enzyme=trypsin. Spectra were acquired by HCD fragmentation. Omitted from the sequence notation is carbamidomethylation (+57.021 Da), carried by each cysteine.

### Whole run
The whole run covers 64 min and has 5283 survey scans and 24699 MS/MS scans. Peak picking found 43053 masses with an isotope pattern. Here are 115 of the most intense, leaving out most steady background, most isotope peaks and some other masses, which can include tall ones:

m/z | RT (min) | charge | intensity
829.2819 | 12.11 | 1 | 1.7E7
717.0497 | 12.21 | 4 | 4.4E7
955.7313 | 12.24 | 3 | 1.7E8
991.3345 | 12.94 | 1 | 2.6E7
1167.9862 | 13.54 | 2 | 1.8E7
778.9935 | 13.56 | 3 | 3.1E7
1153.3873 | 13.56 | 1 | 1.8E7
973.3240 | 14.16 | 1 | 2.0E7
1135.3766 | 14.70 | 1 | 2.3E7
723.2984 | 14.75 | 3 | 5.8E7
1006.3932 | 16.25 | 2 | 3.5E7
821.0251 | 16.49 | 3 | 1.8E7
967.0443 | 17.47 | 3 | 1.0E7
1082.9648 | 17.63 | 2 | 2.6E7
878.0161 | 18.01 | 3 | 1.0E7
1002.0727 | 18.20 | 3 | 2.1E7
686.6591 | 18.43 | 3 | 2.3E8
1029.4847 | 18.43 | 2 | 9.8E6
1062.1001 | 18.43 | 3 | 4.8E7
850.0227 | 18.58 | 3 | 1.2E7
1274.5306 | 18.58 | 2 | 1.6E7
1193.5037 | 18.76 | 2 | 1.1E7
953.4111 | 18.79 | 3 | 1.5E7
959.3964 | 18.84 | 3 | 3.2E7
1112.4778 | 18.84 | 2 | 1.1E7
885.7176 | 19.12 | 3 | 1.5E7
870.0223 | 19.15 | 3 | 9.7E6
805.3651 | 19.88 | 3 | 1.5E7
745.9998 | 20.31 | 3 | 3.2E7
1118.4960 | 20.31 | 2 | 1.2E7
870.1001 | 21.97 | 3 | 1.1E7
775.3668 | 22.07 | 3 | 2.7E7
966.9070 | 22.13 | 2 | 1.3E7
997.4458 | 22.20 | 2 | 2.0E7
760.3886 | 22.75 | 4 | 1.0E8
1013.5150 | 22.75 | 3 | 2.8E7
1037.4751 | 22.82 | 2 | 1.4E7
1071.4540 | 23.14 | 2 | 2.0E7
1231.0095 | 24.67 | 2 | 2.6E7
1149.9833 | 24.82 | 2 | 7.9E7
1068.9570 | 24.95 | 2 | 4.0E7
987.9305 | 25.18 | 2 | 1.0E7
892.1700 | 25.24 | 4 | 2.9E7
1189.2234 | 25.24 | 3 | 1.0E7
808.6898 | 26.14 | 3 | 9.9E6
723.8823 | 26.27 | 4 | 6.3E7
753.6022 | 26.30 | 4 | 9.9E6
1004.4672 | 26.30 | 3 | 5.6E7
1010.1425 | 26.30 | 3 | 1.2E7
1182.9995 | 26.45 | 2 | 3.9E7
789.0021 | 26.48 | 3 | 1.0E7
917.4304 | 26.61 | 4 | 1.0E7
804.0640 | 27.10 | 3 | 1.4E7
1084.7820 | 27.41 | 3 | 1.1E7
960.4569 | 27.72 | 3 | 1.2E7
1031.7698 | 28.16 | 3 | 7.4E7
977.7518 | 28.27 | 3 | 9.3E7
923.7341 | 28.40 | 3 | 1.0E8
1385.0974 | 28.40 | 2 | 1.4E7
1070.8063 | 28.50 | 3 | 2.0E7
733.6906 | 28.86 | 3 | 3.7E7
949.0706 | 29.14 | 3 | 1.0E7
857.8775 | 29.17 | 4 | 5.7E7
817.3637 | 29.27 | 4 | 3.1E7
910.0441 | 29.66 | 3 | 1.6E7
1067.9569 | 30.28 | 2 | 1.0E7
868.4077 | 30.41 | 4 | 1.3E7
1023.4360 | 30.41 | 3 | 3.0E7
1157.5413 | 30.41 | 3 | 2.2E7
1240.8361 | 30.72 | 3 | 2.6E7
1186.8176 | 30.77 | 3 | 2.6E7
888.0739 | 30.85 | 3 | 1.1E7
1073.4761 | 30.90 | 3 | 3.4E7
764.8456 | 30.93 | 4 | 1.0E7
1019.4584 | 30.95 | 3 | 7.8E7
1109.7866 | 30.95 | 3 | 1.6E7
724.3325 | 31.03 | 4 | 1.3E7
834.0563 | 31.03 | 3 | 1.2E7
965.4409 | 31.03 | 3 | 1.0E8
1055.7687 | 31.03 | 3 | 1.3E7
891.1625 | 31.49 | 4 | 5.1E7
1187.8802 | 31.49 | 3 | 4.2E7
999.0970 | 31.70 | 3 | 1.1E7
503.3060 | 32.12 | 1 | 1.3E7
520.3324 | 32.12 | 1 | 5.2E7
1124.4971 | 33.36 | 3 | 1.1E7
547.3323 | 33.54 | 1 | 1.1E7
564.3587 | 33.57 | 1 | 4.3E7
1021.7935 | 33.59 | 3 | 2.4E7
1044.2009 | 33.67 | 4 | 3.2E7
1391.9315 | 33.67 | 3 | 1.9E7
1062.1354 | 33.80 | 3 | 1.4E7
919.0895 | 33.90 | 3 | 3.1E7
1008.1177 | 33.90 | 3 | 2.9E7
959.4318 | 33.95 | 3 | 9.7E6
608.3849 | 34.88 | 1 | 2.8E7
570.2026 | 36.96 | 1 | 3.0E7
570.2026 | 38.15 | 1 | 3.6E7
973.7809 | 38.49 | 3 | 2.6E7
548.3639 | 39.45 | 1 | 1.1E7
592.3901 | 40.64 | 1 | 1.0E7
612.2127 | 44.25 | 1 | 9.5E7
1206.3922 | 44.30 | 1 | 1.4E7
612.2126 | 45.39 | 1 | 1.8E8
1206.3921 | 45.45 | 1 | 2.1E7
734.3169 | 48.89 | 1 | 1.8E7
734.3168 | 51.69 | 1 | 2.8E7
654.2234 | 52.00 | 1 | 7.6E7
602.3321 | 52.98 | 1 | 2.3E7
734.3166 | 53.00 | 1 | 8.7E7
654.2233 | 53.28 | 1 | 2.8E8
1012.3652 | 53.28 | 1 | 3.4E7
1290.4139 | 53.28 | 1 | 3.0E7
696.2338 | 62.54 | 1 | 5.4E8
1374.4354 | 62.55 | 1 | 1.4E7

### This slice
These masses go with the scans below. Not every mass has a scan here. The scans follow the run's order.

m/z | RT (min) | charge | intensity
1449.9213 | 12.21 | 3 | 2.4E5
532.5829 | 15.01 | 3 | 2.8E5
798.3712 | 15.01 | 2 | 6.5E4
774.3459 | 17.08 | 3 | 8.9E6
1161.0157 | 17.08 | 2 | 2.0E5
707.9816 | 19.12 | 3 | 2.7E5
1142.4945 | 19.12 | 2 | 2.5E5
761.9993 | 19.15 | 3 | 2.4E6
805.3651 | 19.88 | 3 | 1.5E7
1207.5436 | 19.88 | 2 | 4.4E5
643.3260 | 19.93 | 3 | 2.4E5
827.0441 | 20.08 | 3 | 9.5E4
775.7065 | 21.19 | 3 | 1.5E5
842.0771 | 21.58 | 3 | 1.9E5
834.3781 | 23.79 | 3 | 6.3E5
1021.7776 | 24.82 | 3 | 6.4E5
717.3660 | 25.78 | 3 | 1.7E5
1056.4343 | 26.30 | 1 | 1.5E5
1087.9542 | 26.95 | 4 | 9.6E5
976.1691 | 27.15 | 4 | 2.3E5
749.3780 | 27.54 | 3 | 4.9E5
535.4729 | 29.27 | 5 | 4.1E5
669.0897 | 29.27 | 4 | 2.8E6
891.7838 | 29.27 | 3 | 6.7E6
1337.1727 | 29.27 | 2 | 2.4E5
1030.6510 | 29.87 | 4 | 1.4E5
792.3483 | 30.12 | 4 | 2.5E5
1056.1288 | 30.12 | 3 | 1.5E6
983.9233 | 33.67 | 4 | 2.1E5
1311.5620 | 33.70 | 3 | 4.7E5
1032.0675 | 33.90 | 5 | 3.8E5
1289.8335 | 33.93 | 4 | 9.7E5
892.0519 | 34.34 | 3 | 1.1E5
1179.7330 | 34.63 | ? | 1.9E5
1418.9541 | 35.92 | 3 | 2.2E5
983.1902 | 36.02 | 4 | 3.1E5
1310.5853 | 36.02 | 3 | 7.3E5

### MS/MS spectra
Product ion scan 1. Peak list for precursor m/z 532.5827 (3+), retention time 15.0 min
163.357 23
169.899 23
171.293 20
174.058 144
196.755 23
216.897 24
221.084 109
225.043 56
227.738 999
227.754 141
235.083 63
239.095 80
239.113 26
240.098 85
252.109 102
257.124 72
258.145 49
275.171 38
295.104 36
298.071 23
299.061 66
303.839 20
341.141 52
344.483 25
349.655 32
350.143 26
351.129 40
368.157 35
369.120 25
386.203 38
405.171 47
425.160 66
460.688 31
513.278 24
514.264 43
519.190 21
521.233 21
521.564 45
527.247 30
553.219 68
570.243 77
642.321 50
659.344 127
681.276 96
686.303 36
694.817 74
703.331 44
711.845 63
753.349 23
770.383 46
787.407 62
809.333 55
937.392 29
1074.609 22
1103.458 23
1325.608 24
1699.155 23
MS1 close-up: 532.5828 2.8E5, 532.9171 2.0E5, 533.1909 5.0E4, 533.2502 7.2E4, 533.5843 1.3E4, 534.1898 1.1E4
Assigned peaks:
174.058 → b1
659.344 → y5
681.276 → b5
553.219 → b4
425.160 → b3
711.845 → y11++
787.407 → y6
809.333 → b6
341.141 → b5++
642.321 → y5-NH3
258.145 → y2-NH3
405.171 → b6++
770.383 → y6-NH3
703.331 → y11-NH3++
514.264 → y4-NH3
275.171 → y2
386.203 → y3-NH3
460.688 → b7-NH3++
937.392 → b7
513.278 → y4-H2O
Putative IDs:
1. [+42.0106]-MNHQQQQQQQQK - 0.99

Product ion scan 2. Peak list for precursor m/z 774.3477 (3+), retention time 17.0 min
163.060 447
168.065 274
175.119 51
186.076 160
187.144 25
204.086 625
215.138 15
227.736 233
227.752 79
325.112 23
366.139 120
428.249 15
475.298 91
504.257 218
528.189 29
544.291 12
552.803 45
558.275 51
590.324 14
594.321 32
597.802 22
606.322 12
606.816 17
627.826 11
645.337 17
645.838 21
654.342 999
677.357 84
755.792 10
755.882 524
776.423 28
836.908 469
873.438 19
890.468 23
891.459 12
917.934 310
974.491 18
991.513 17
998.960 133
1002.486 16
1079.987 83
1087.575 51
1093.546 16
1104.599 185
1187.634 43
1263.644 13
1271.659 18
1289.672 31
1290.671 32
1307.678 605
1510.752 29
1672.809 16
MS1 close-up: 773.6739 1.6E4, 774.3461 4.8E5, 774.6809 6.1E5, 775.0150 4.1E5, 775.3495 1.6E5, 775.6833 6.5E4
Assigned peaks:
654.342 → Y1++
204.086 → HexNAc
1307.678 → Y1
755.882 → Y2++
836.908 → Y3++
917.934 → Y4++
168.065 → HexNAc-2H2O
504.257 → Y2+++
1104.599 → Y0
186.076 → HexNAc-H2O
998.960 → Y5++
366.139 → HexHexNAc
475.298 → y4
677.357 → y6
175.119 → y1
558.275 → Y3+++
552.803 → Y0++
528.189 → Hex2HexNAc
1510.752 → Y2
776.423 → y7
187.144 → a2
890.468 → y8
873.438 → y8-NH3
974.491 → y9-NH3
991.513 → y9
1672.809 → Y3
428.249 → b4
215.138 → b2
590.324 → y5
Putative IDs:
1. ITN[+1216.4229]VSDATKR - 0.90

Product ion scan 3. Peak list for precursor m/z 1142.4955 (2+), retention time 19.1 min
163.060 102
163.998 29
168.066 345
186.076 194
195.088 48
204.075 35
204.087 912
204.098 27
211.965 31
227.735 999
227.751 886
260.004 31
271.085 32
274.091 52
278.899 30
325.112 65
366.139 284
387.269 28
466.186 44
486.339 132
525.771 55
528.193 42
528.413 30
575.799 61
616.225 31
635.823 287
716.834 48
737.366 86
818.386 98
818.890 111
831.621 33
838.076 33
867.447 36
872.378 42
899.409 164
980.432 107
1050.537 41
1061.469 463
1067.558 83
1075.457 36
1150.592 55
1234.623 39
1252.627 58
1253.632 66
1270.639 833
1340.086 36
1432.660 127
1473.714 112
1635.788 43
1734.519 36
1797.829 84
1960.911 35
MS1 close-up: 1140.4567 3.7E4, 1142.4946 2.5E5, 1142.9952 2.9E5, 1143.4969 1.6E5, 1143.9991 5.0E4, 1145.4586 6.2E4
Assigned peaks:
204.087 → HexNAc
1270.639 → Y1
168.066 → HexNAc-2H2O
635.823 → Y1++
366.139 → HexHexNAc
186.076 → HexNAc-H2O
899.409 → Y4++
486.339 → y4
1473.714 → Y2
818.890 → Y3++ iso1
980.432 → Y5++
818.386 → Y3++
737.366 → Y2++
1797.829 → Y4
1067.558 → Y0
195.088 → b2
1635.788 → Y3
528.193 → Hex2HexNAc
387.269 → y3
Putative IDs:
1. HGN[+1216.4229]ASDVVLR - 0.90

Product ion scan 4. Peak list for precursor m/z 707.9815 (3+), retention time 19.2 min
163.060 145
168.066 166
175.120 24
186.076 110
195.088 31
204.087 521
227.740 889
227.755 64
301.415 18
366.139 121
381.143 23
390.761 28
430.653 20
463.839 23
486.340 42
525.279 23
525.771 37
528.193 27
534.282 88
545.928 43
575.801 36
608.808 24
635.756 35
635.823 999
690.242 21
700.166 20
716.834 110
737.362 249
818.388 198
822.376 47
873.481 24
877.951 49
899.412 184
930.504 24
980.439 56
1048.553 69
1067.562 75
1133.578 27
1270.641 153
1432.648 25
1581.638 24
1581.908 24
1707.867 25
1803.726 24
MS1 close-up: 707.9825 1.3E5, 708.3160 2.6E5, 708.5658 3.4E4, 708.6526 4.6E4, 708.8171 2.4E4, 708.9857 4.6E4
Assigned peaks:
635.823 → Y1++
204.087 → HexNAc
737.362 → Y2++
818.388 → Y3++
899.412 → Y4++
168.066 → HexNAc-2H2O
1270.641 → Y1
366.139 → HexHexNAc
186.076 → HexNAc-H2O
534.282 → Y0++
1067.562 → Y0
980.439 → Y5++
545.928 → Y3+++
486.340 → y4
195.088 → b2
528.193 → Hex2HexNAc
873.481 → y8
175.120 → y1
930.504 → y9
Putative IDs:
1. HGN[+1054.3700]ASDVVLR - 0.90

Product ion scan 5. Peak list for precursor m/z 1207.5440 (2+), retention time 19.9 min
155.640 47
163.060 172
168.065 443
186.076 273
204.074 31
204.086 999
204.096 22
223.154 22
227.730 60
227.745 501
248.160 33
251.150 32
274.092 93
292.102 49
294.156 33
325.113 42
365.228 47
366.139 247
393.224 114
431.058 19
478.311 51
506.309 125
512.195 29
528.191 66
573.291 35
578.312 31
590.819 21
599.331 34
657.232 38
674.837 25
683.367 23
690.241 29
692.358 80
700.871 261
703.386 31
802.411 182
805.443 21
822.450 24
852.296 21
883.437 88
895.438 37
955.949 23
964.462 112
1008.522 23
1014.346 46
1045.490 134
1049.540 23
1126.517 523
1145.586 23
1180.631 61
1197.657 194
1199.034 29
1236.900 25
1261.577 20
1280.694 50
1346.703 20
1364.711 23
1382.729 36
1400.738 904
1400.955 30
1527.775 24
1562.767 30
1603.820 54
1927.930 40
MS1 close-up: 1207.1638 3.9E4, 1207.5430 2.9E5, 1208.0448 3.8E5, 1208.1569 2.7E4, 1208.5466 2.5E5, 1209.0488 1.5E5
Assigned peaks:
204.086 → HexNAc
1400.738 → Y1
168.065 → HexNAc-2H2O
186.076 → HexNAc-H2O
700.871 → Y1++
366.139 → HexHexNAc
1197.657 → Y0
802.411 → Y2++
1045.490 → Y5++
506.309 → b5
393.224 → b4
964.462 → Y4++
883.437 → Y3++
692.358 → y6
528.191 → Hex2HexNAc
1603.820 → Y2
478.311 → a5
365.228 → a4
1927.930 → Y4
599.331 → Y0++
248.160 → y2
294.156 → int. GVH
251.150 → int. HI
703.386 → b7-H2O
578.312 → y5
822.450 → b8
223.154 → int. HI-CO
805.443 → y7
Putative IDs:
1. VGVHINTTQTK carrying about 1216 Da of N-glycan of unsettled composition - 0.90

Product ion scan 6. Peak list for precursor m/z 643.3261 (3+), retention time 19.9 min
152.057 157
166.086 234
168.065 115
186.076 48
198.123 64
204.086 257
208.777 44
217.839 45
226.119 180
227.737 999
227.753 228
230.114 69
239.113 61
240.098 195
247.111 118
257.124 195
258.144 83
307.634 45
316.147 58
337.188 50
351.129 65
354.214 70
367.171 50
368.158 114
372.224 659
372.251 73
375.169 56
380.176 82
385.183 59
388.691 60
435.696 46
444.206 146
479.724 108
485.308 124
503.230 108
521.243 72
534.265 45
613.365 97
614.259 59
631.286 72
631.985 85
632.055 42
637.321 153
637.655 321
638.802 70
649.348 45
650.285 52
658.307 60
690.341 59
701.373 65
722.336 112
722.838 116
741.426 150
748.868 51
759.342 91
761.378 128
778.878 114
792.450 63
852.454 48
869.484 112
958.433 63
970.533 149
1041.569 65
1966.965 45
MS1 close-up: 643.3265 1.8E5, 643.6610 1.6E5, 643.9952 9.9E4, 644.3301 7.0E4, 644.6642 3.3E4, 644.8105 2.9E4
Assigned peaks:
372.224 → y3
637.655 → p-NH3+++
637.321 → p-H2O+++
741.426 → y6
970.533 → y8
485.308 → y4
247.111 → b2
869.484 → y7
503.230 → b4
613.365 → y5
759.342 → b6
258.144 → y2-NH3
631.286 → b5
354.214 → y3-H2O
1041.569 → y9
958.433 → b8
385.183 → int. QQQ
614.259 → b5-NH3
375.169 → b3
852.454 → y7-NH3
649.348 → y11++
Putative IDs:
1. VM[+15.9949]QQQQQATQQQLPQK - 0.99

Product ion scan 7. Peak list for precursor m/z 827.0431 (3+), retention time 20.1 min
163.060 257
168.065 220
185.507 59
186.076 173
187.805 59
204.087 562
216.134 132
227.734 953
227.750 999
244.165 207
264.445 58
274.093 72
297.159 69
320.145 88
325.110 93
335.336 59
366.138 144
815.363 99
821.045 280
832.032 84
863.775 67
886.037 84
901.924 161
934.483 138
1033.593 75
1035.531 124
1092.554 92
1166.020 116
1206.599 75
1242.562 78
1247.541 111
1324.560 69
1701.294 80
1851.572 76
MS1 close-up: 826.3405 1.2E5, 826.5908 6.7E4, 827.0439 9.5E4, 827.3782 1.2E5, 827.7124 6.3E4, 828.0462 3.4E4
Assigned peaks:
821.045 → p-H2O+++
244.165 → y2
934.483 → y9
216.134 → b2
1035.531 → y10
1092.554 → y11
1206.599 → y12
Putative IDs:
1. SKSPADSGNDQDANGTSSSQLSTPK - 0.90

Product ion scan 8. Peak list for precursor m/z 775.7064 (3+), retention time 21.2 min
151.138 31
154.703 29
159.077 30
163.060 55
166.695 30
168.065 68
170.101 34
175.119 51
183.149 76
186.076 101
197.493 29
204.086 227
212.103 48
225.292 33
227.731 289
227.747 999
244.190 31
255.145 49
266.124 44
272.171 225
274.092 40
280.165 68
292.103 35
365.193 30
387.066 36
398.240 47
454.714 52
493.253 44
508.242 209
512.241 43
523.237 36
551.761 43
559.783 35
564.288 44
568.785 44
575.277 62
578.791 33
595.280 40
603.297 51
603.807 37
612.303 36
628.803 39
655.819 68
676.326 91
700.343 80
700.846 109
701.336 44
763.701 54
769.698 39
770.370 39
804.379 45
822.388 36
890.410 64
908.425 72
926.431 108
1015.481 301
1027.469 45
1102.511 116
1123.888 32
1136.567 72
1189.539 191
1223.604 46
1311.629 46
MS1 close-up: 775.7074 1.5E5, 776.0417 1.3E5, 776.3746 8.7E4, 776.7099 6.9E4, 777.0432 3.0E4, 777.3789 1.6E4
Assigned peaks: nothing assigned
Putative IDs: no reliable match

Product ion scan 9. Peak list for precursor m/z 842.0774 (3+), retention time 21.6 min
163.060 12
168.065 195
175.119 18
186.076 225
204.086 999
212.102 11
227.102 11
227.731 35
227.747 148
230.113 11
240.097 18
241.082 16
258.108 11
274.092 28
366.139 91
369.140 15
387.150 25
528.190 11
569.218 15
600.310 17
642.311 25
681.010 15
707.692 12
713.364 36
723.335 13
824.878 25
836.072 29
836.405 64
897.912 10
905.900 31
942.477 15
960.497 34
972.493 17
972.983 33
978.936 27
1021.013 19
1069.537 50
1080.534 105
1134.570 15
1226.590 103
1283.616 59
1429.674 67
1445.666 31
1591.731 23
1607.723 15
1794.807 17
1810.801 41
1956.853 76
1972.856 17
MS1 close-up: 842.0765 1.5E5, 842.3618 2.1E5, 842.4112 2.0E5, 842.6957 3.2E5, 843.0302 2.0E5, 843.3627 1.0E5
Assigned peaks:
836.405 → p-NH3+++
1069.537 → y22++
713.364 → y22+++
836.072 → p-H2O+++
387.150 → b3
1021.013 → y21++
240.097 → b2-H2O
600.310 → y6
972.493 → y20++
241.082 → b2-NH3
369.140 → b3-H2O
230.113 → a2
258.108 → b2
Putative IDs:
1. QEEPPPGPQRPDQPASAAAGPGNQK - 0.60

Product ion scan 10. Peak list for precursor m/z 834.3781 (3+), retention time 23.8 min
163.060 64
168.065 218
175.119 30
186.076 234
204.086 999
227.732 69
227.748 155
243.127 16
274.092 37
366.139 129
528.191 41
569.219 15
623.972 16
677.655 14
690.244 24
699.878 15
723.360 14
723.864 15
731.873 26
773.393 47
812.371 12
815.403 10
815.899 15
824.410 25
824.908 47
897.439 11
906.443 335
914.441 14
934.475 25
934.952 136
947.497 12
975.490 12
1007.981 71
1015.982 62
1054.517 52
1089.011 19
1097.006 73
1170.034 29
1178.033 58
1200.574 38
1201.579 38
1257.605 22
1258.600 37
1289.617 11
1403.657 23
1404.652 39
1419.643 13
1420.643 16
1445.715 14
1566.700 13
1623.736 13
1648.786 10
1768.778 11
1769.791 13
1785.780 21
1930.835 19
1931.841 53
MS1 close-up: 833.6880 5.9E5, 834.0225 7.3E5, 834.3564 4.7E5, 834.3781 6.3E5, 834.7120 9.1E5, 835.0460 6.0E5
Assigned peaks: nothing assigned
Putative IDs: no confident match

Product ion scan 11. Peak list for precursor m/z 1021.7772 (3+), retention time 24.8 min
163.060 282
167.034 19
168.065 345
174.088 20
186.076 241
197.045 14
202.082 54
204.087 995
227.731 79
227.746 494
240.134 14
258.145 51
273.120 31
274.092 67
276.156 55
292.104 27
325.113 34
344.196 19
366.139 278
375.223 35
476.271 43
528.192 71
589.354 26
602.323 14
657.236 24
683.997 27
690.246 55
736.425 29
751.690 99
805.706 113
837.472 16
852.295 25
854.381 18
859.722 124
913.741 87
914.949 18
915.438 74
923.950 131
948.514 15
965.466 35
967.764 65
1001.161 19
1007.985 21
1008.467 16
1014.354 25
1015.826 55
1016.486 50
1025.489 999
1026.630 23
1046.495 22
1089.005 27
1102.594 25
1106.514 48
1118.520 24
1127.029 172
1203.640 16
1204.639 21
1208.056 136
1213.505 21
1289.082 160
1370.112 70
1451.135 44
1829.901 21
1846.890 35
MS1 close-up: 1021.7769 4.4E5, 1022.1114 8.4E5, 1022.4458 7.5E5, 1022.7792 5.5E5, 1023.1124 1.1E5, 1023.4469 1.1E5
Assigned peaks:
1025.489 → Y1++
204.087 → HexNAc
168.065 → HexNAc-2H2O
366.139 → HexHexNAc
186.076 → HexNAc-H2O
1127.029 → Y2++
1289.082 → Y4++
1208.056 → Y3++
923.950 → Y0++
859.722 → Y4+++
805.706 → Y3+++
751.690 → Y2+++
913.741 → Y5+++
528.192 → Hex2HexNAc
1370.112 → Y5++
276.156 → y2
202.082 → b2
258.145 → y2-H2O
476.271 → y4
375.223 → y3
1846.890 → Y0
273.120 → b3
736.425 → y6
683.997 → Y1+++
589.354 → y5
1102.594 → y9
1204.639 → y10 iso1
174.088 → a2
1203.640 → y10
837.472 → y7
602.323 → y10++
Putative IDs:
1. NSAENQTHQTFLTVEK, glycosylated (about 1216 Da of glycan, composition uncertain) - 0.90

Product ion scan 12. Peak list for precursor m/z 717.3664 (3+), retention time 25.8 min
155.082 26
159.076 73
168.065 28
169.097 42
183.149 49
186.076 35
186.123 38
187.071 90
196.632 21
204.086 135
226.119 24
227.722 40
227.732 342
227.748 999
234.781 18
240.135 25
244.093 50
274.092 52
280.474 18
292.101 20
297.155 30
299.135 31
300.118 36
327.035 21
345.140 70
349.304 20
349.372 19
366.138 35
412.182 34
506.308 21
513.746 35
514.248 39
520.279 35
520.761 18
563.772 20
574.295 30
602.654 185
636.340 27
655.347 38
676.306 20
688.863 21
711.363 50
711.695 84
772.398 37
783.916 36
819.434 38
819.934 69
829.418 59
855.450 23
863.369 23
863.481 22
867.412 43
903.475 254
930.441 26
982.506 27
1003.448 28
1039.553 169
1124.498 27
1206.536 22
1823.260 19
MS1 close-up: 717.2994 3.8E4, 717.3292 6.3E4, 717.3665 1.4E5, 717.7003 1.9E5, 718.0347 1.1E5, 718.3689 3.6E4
Assigned peaks:
903.475 → y19++
1039.553 → y10
187.071 → b2
711.695 → p-NH3+++
159.076 → a2
345.140 → b4
819.934 → y17++ iso1
829.418 → y8
244.093 → b3
711.363 → p-H2O+++
655.347 → y21+++
819.434 → y17++
772.398 → y7
783.916 → y16++
520.279 → y10++
412.182 → int. PAAGD
574.295 → y5
297.155 → int. PAAG
982.506 → y21++
636.340 → y20+++
240.135 → int. PAA
Putative IDs:
1. GEGTPAAGDGLGKPLGPTPSQSR - 0.90

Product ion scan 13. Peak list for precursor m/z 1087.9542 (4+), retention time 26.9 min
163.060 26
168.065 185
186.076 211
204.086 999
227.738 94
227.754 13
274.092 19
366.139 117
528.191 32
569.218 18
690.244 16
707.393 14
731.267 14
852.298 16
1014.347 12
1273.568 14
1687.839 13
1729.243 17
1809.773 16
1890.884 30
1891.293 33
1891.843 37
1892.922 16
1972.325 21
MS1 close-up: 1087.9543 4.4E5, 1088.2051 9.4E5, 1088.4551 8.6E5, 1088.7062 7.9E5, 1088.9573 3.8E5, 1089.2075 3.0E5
Assigned peaks: nothing assigned
Putative IDs: no reliable match

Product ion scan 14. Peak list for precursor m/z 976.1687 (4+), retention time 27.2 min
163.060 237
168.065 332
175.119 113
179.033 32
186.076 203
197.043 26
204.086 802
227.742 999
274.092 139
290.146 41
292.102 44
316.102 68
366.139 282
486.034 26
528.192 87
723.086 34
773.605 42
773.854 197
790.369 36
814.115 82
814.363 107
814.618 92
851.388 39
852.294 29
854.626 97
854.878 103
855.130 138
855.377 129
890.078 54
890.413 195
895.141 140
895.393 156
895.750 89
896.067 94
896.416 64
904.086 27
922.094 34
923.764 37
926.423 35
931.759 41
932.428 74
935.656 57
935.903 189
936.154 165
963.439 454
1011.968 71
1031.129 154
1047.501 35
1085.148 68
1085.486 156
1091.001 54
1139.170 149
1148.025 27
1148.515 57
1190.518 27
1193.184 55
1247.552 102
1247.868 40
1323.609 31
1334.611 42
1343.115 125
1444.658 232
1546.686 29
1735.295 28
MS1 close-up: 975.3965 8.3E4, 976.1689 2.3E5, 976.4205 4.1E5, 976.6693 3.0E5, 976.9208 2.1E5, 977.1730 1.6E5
Assigned peaks:
204.086 → HexNAc
963.439 → Y1+++
168.065 → HexNAc-2H2O
366.139 → HexHexNAc
1444.658 → Y1++
186.076 → HexNAc-H2O
1085.486 → Y3+++ iso1
895.393 → Y5++++ iso1
1031.129 → Y2+++
1139.170 → Y4+++
895.141 → Y5++++
855.130 → Y4++++ iso2
855.377 → Y4++++ iso3
1343.115 → Y0++
175.119 → y1
814.363 → Y3++++ iso1
854.878 → Y4++++ iso1
1247.552 → b24-NH3++
854.626 → Y4++++
814.618 → Y3++++ iso2
895.750 → Y0+++
528.192 → Hex2HexNAc
814.115 → Y3++++
1011.968 → y18++
1085.148 → Y3+++
1193.184 → Y5+++
1091.001 → y20++
773.605 → Y2++++
290.146 → y2
851.388 → y7
790.369 → y13++
1148.025 → y21++
Putative IDs:
1. IGGYNGTAGDSLSYHQGRPFSTEDR carrying about 1216 Da of N-glycan of unsettled composition - 0.90

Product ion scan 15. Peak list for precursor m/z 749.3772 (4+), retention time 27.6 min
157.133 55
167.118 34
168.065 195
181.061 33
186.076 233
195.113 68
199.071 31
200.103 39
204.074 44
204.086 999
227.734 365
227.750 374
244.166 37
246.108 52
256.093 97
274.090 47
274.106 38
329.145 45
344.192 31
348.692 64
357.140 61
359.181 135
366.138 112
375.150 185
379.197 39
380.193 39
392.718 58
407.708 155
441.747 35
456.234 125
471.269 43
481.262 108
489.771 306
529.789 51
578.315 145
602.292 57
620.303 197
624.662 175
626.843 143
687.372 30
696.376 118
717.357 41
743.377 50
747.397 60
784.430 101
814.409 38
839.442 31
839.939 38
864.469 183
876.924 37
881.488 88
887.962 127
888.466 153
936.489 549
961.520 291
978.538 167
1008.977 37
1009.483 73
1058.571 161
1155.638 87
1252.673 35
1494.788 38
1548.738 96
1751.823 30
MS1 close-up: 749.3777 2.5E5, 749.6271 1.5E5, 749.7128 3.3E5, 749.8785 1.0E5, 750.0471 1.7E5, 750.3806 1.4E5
Assigned peaks:
489.771 → y9++
978.538 → y9
481.262 → y9-NH3++
784.430 → y7
881.488 → y8
1009.483 → b21++ iso1
392.718 → y7++
157.133 → a2
1008.977 → b21++
167.118 → b2-H2O
344.192 → y6++
687.372 → y6
Putative IDs:
1. AIASASASASGPCIHQQPPGQPPPPQLSSR - 0.60

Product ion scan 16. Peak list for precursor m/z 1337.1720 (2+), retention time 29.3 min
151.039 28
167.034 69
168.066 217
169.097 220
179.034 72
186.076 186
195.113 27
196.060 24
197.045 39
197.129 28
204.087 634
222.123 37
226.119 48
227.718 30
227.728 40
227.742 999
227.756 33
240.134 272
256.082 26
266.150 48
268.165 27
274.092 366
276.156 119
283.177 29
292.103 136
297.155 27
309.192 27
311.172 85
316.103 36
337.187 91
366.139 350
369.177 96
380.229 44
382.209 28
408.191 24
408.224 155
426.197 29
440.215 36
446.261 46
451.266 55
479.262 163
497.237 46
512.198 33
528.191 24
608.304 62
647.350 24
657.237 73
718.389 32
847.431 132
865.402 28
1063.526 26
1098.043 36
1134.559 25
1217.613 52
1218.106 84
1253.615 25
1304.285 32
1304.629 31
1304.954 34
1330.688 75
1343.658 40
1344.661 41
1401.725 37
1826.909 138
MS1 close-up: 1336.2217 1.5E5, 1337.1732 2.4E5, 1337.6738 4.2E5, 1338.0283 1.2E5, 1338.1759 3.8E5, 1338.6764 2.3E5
Assigned peaks:
240.134 → b3
169.097 → b2
479.262 → b6
408.224 → b5
1826.909 → y18
847.431 → b10
276.156 → y2
369.177 → int. PAAE
337.187 → b4
311.172 → int. APAA
1218.106 → y25++ iso1
1330.688 → y13
451.266 → a6
1217.613 → y25++
266.150 → int. PAP
497.237 → int. PQAEA
446.261 → y4
380.229 → a5
1344.661 → b15 iso1
1343.658 → b15
1401.725 → y14
222.123 → b3-H2O
1098.043 → y22++
718.389 → b9
426.197 → int. AEPQ
268.165 → int. APV
297.155 → int. PQA
309.192 → a4
1063.526 → y10
1134.559 → y11
647.350 → b8
Putative IDs:
1. APAPAAPAAEPQAEAPVASSEQSVAVKE - 0.99

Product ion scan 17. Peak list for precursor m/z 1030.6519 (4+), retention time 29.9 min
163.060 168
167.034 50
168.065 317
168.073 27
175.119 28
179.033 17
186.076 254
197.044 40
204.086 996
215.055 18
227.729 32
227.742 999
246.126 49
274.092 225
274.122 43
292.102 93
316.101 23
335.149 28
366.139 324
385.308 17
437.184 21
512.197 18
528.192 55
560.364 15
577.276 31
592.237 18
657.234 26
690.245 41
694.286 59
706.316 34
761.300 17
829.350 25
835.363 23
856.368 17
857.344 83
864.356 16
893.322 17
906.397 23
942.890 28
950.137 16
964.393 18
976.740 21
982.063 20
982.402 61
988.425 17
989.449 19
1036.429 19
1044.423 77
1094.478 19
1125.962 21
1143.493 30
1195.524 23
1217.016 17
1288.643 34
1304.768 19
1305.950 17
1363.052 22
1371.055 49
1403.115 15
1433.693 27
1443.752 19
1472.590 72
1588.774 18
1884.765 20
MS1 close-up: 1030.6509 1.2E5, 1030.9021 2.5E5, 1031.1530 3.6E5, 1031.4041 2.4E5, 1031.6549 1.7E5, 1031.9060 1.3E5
Assigned peaks:
204.086 → HexNAc
366.139 → HexHexNAc
168.065 → HexNAc-2H2O
186.076 → HexNAc-H2O
857.344 → b7
1472.590 → Y1++
982.402 → Y1+++ iso1
694.286 → b6
528.192 → Hex2HexNAc
1371.055 → Y0++
246.126 → a2
274.122 → b2
706.316 → y5
577.276 → y4
335.149 → y2
942.890 → y17++
175.119 → y1
829.350 → a7
835.363 → y6
1195.524 → y10
906.397 → y7
437.184 → b3
982.063 → Y1+++
1884.765 → y17
1094.478 → y9
Putative IDs:
1. CLYGEAYPSCSSGNTSTAEEELCR with an N-glycan of about 1378 Da, composition not settled - 0.90

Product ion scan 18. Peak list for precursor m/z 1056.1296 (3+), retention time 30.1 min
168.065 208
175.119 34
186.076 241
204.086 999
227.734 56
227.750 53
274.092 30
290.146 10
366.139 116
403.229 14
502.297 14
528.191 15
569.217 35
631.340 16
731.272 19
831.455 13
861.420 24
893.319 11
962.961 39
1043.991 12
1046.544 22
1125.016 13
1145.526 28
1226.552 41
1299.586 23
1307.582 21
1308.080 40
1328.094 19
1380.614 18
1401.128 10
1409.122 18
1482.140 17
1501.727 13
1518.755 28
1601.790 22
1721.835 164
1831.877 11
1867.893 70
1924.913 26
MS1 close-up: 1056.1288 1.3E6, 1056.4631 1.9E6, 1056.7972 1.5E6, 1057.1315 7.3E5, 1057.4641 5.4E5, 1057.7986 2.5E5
Assigned peaks:
204.086 → HexNAc
186.076 → HexNAc-H2O
168.065 → HexNAc-2H2O
1721.835 → Y1
366.139 → HexHexNAc
1867.893 → Y1+Fuc
962.961 → Y2++
175.119 → y1
1518.755 → Y0
1924.913 → Y2
861.420 → Y1++
1046.544 → y9
631.340 → y5
528.191 → Hex2HexNAc
403.229 → y3
502.297 → y4
1125.016 → Y4++
831.455 → y7
1043.991 → Y3++
290.146 → y2
Putative IDs:
1. VQN[+1647.6132]MSQSIEVLDR - 0.90

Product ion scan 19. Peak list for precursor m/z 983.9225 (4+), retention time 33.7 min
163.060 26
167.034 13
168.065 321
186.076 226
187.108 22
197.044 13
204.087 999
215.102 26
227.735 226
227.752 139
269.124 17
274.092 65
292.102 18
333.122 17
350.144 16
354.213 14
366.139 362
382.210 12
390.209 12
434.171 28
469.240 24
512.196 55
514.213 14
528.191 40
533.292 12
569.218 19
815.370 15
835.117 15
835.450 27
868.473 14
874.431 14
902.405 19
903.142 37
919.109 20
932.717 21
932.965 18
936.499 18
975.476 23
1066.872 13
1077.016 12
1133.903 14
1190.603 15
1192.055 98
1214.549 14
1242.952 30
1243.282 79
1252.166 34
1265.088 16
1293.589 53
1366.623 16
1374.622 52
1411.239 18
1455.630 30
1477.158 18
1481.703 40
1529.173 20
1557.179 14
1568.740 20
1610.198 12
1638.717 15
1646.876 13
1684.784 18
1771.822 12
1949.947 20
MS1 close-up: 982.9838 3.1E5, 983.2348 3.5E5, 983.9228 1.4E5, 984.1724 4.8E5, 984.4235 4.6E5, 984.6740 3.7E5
Assigned peaks:
204.087 → HexNAc
366.139 → HexHexNAc
168.065 → HexNAc-2H2O
186.076 → HexNAc-H2O
1192.055 → Y1++
512.196 → HexHexNAcFuc
1293.589 → Y2++
1374.622 → Y3++
528.191 → Hex2HexNAc
434.171 → b4
469.240 → int. PGNLS
902.405 → b9
333.122 → b3
269.124 → int. PGN
1366.623 → Y2+Fuc++
1265.088 → Y1+Fuc++
815.370 → b8
390.209 → y3
382.210 → int. PGNL
Putative IDs:
1. NSMTPGNLSPGIYLCNATNR, glycosylated (about 1753 Da of glycan, composition uncertain) - 0.90

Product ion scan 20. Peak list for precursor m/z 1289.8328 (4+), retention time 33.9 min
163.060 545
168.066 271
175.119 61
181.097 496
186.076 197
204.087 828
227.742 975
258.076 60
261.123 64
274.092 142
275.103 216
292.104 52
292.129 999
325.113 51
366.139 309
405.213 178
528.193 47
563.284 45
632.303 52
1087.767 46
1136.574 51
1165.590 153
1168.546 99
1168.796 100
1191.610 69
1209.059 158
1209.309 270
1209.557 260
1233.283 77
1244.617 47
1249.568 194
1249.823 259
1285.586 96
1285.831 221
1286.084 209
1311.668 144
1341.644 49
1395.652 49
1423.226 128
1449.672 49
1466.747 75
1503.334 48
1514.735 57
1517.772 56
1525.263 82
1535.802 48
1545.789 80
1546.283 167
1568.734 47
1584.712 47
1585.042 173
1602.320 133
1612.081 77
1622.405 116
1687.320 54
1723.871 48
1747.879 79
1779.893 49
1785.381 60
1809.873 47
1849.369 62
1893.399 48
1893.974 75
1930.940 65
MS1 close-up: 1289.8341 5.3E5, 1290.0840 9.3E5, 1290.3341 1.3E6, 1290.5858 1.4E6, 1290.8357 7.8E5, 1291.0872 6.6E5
Assigned peaks:
292.129 → b2
204.087 → HexNAc
366.139 → HexHexNAc
168.066 → HexNAc-2H2O
275.103 → b2-NH3
186.076 → HexNAc-H2O
405.213 → b3
1165.590 → Y1+++
1747.879 → Y1++
1233.283 → Y2+++
1191.610 → y21++
175.119 → y1
1514.735 → b13
632.303 → b6-H2O
528.193 → Hex2HexNAc
563.284 → b5
Putative IDs:
1. YQLGTSPYVYQLTTRPVTDGQPHSVNITR carrying about 1865 Da of N-glycan of unsettled composition - 0.90

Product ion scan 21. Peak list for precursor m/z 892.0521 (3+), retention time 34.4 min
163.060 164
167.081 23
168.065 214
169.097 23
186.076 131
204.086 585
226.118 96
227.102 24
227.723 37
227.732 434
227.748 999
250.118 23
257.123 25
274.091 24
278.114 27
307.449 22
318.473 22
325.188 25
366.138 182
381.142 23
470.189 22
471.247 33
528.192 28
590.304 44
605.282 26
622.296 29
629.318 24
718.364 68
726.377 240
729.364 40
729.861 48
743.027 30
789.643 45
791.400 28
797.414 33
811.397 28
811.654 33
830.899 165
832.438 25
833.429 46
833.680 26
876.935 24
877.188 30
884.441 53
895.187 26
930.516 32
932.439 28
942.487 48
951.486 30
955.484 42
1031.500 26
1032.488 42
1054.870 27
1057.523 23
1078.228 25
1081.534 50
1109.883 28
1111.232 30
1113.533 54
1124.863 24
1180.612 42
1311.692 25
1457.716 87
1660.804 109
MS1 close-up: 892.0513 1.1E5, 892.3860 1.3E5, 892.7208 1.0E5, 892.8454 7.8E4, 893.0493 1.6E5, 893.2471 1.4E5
Assigned peaks:
204.086 → HexNAc
168.065 → HexNAc-2H2O
366.138 → HexHexNAc
830.899 → Y1++
186.076 → HexNAc-H2O
1660.804 → Y1
1457.716 → Y0
718.364 → y5
729.861 → Y0++ iso1
590.304 → y4
1180.612 → y9
729.364 → Y0++
930.516 → y7
528.192 → Hex2HexNAc
932.439 → Y2++
278.114 → b2
250.118 → a2
Putative IDs:
1. N[+1216.4229]YSYVLQWTQR - 0.90

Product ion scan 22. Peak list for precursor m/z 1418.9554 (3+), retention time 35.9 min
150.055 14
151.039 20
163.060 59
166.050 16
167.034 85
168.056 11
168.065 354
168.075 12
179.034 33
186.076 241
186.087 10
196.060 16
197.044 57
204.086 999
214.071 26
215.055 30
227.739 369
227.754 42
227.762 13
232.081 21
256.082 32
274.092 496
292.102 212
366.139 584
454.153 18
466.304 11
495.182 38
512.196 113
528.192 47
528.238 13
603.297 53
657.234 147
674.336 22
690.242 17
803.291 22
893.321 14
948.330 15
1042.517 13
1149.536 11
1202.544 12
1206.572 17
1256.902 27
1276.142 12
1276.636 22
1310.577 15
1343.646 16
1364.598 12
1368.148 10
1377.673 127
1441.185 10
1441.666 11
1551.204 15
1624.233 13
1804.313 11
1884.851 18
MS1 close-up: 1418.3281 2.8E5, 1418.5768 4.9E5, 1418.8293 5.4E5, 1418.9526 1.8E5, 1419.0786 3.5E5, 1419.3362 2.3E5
Assigned peaks: nothing assigned
Putative IDs: none found

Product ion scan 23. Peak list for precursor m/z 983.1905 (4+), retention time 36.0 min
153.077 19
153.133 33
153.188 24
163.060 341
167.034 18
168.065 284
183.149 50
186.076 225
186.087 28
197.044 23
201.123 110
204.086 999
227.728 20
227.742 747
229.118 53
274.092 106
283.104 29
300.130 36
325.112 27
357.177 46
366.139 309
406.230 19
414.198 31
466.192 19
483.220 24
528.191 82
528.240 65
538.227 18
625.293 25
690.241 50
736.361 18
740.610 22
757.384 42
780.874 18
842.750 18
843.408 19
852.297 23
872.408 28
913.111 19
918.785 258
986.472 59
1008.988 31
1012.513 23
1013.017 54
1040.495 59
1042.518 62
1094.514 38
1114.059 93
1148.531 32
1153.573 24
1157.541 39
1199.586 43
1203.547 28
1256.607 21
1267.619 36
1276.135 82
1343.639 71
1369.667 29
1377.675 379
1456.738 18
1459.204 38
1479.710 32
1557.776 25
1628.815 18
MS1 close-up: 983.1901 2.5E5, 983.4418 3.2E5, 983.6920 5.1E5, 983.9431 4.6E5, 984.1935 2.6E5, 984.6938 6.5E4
Assigned peaks:
204.086 → HexNAc
366.139 → HexHexNAc
168.065 → HexNAc-2H2O
918.785 → Y1+++
186.076 → HexNAc-H2O
201.123 → a2
1276.135 → Y0++
528.191 → Hex2HexNAc
1343.639 → y13
528.240 → b5
1042.518 → y10
986.472 → Y2+++
1040.495 → Y3+++
1013.017 → y20++ iso1
229.118 → b2
357.177 → b3
757.384 → y7
1157.541 → y11
1094.514 → Y4+++
300.130 → int. QGN
1148.531 → Y5+++
414.198 → b4
186.087 → int. QG
872.408 → y8
1557.776 → y15
625.293 → b6
1153.573 → y23-NH3++
1012.513 → y20++
1256.607 → y12
406.230 → y4
1456.738 → y14
1628.815 → y16
Putative IDs:
1. DLQGNPIANATISVDGIDHDVTSAK plus an N-glycan near 1378 Da; its composition is open - 0.90

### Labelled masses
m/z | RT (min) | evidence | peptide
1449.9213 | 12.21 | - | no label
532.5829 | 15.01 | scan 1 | [+42.0106]-MNHQQQQQQQQK
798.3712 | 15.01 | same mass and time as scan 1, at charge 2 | [+42.0106]-MNHQQQQQQQQK
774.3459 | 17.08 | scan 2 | ITN[+1216.4229]VSDATKR
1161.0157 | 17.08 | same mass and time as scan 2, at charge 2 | ITN[+1216.4229]VSDATKR
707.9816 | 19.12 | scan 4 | HGN[+1054.3700]ASDVVLR
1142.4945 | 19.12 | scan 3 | HGN[+1216.4229]ASDVVLR
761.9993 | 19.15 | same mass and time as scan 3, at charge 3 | HGN[+1216.4229]ASDVVLR
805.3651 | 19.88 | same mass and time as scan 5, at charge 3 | VGVHINTTQTK, glycosylated (about 1216 Da of glycan, composition uncertain)
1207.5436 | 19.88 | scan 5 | VGVHINTTQTK carrying about 1216 Da of N-glycan of unsettled composition
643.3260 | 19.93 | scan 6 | VM[+15.9949]QQQQQATQQQLPQK
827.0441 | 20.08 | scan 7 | SKSPADSGNDQDANGTSSSQLSTPK
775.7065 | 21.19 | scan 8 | no label
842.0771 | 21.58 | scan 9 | QEEPPPGPQRPDQPASAAAGPGNQK (uncertain)
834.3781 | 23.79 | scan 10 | no label
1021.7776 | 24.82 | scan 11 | NSAENQTHQTFLTVEK plus an N-glycan near 1216 Da; its composition is open
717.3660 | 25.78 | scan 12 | GEGTPAAGDGLGKPLGPTPSQSR
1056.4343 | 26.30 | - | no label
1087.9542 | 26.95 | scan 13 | no label
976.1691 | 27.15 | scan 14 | IGGYNGTAGDSLSYHQGRPFSTEDR, glycosylated (about 1216 Da of glycan, composition uncertain)
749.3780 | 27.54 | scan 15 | AIASASASASGPCIHQQPPGQPPPPQLSSR (uncertain)
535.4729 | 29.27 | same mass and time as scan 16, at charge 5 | APAPAAPAAEPQAEAPVASSEQSVAVKE
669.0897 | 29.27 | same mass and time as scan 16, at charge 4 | APAPAAPAAEPQAEAPVASSEQSVAVKE
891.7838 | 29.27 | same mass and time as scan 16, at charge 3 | APAPAAPAAEPQAEAPVASSEQSVAVKE
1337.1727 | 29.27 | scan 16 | APAPAAPAAEPQAEAPVASSEQSVAVKE
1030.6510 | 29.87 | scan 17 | CLYGEAYPSCSSGNTSTAEEELCR with an N-glycan of about 1378 Da, composition not settled
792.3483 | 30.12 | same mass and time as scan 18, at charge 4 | VQN[+1647.6132]MSQSIEVLDR
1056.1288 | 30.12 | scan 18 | VQN[+1647.6132]MSQSIEVLDR
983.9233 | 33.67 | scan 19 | NSMTPGNLSPGIYLCNATNR, glycosylated (about 1753 Da of glycan, composition uncertain)
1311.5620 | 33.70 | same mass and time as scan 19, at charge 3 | NSMTPGNLSPGIYLCNATNR plus an N-glycan near 1753 Da; its composition is open
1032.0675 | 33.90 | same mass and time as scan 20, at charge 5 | YQLGTSPYVYQLTTRPVTDGQPHSVNITR, glycosylated (about 1865 Da of glycan, composition uncertain)
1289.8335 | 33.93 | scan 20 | YQLGTSPYVYQLTTRPVTDGQPHSVNITR with an N-glycan of about 1865 Da, composition not settled
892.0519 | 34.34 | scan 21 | N[+1216.4229]YSYVLQWTQR
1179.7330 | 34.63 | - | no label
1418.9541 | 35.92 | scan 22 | no label
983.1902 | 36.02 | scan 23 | DLQGNPIANATISVDGIDHDVTSAK, glycosylated (about 1378 Da of glycan, composition uncertain)
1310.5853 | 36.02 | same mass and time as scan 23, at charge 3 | DLQGNPIANATISVDGIDHDVTSAK carrying about 1378 Da of N-glycan of unsettled composition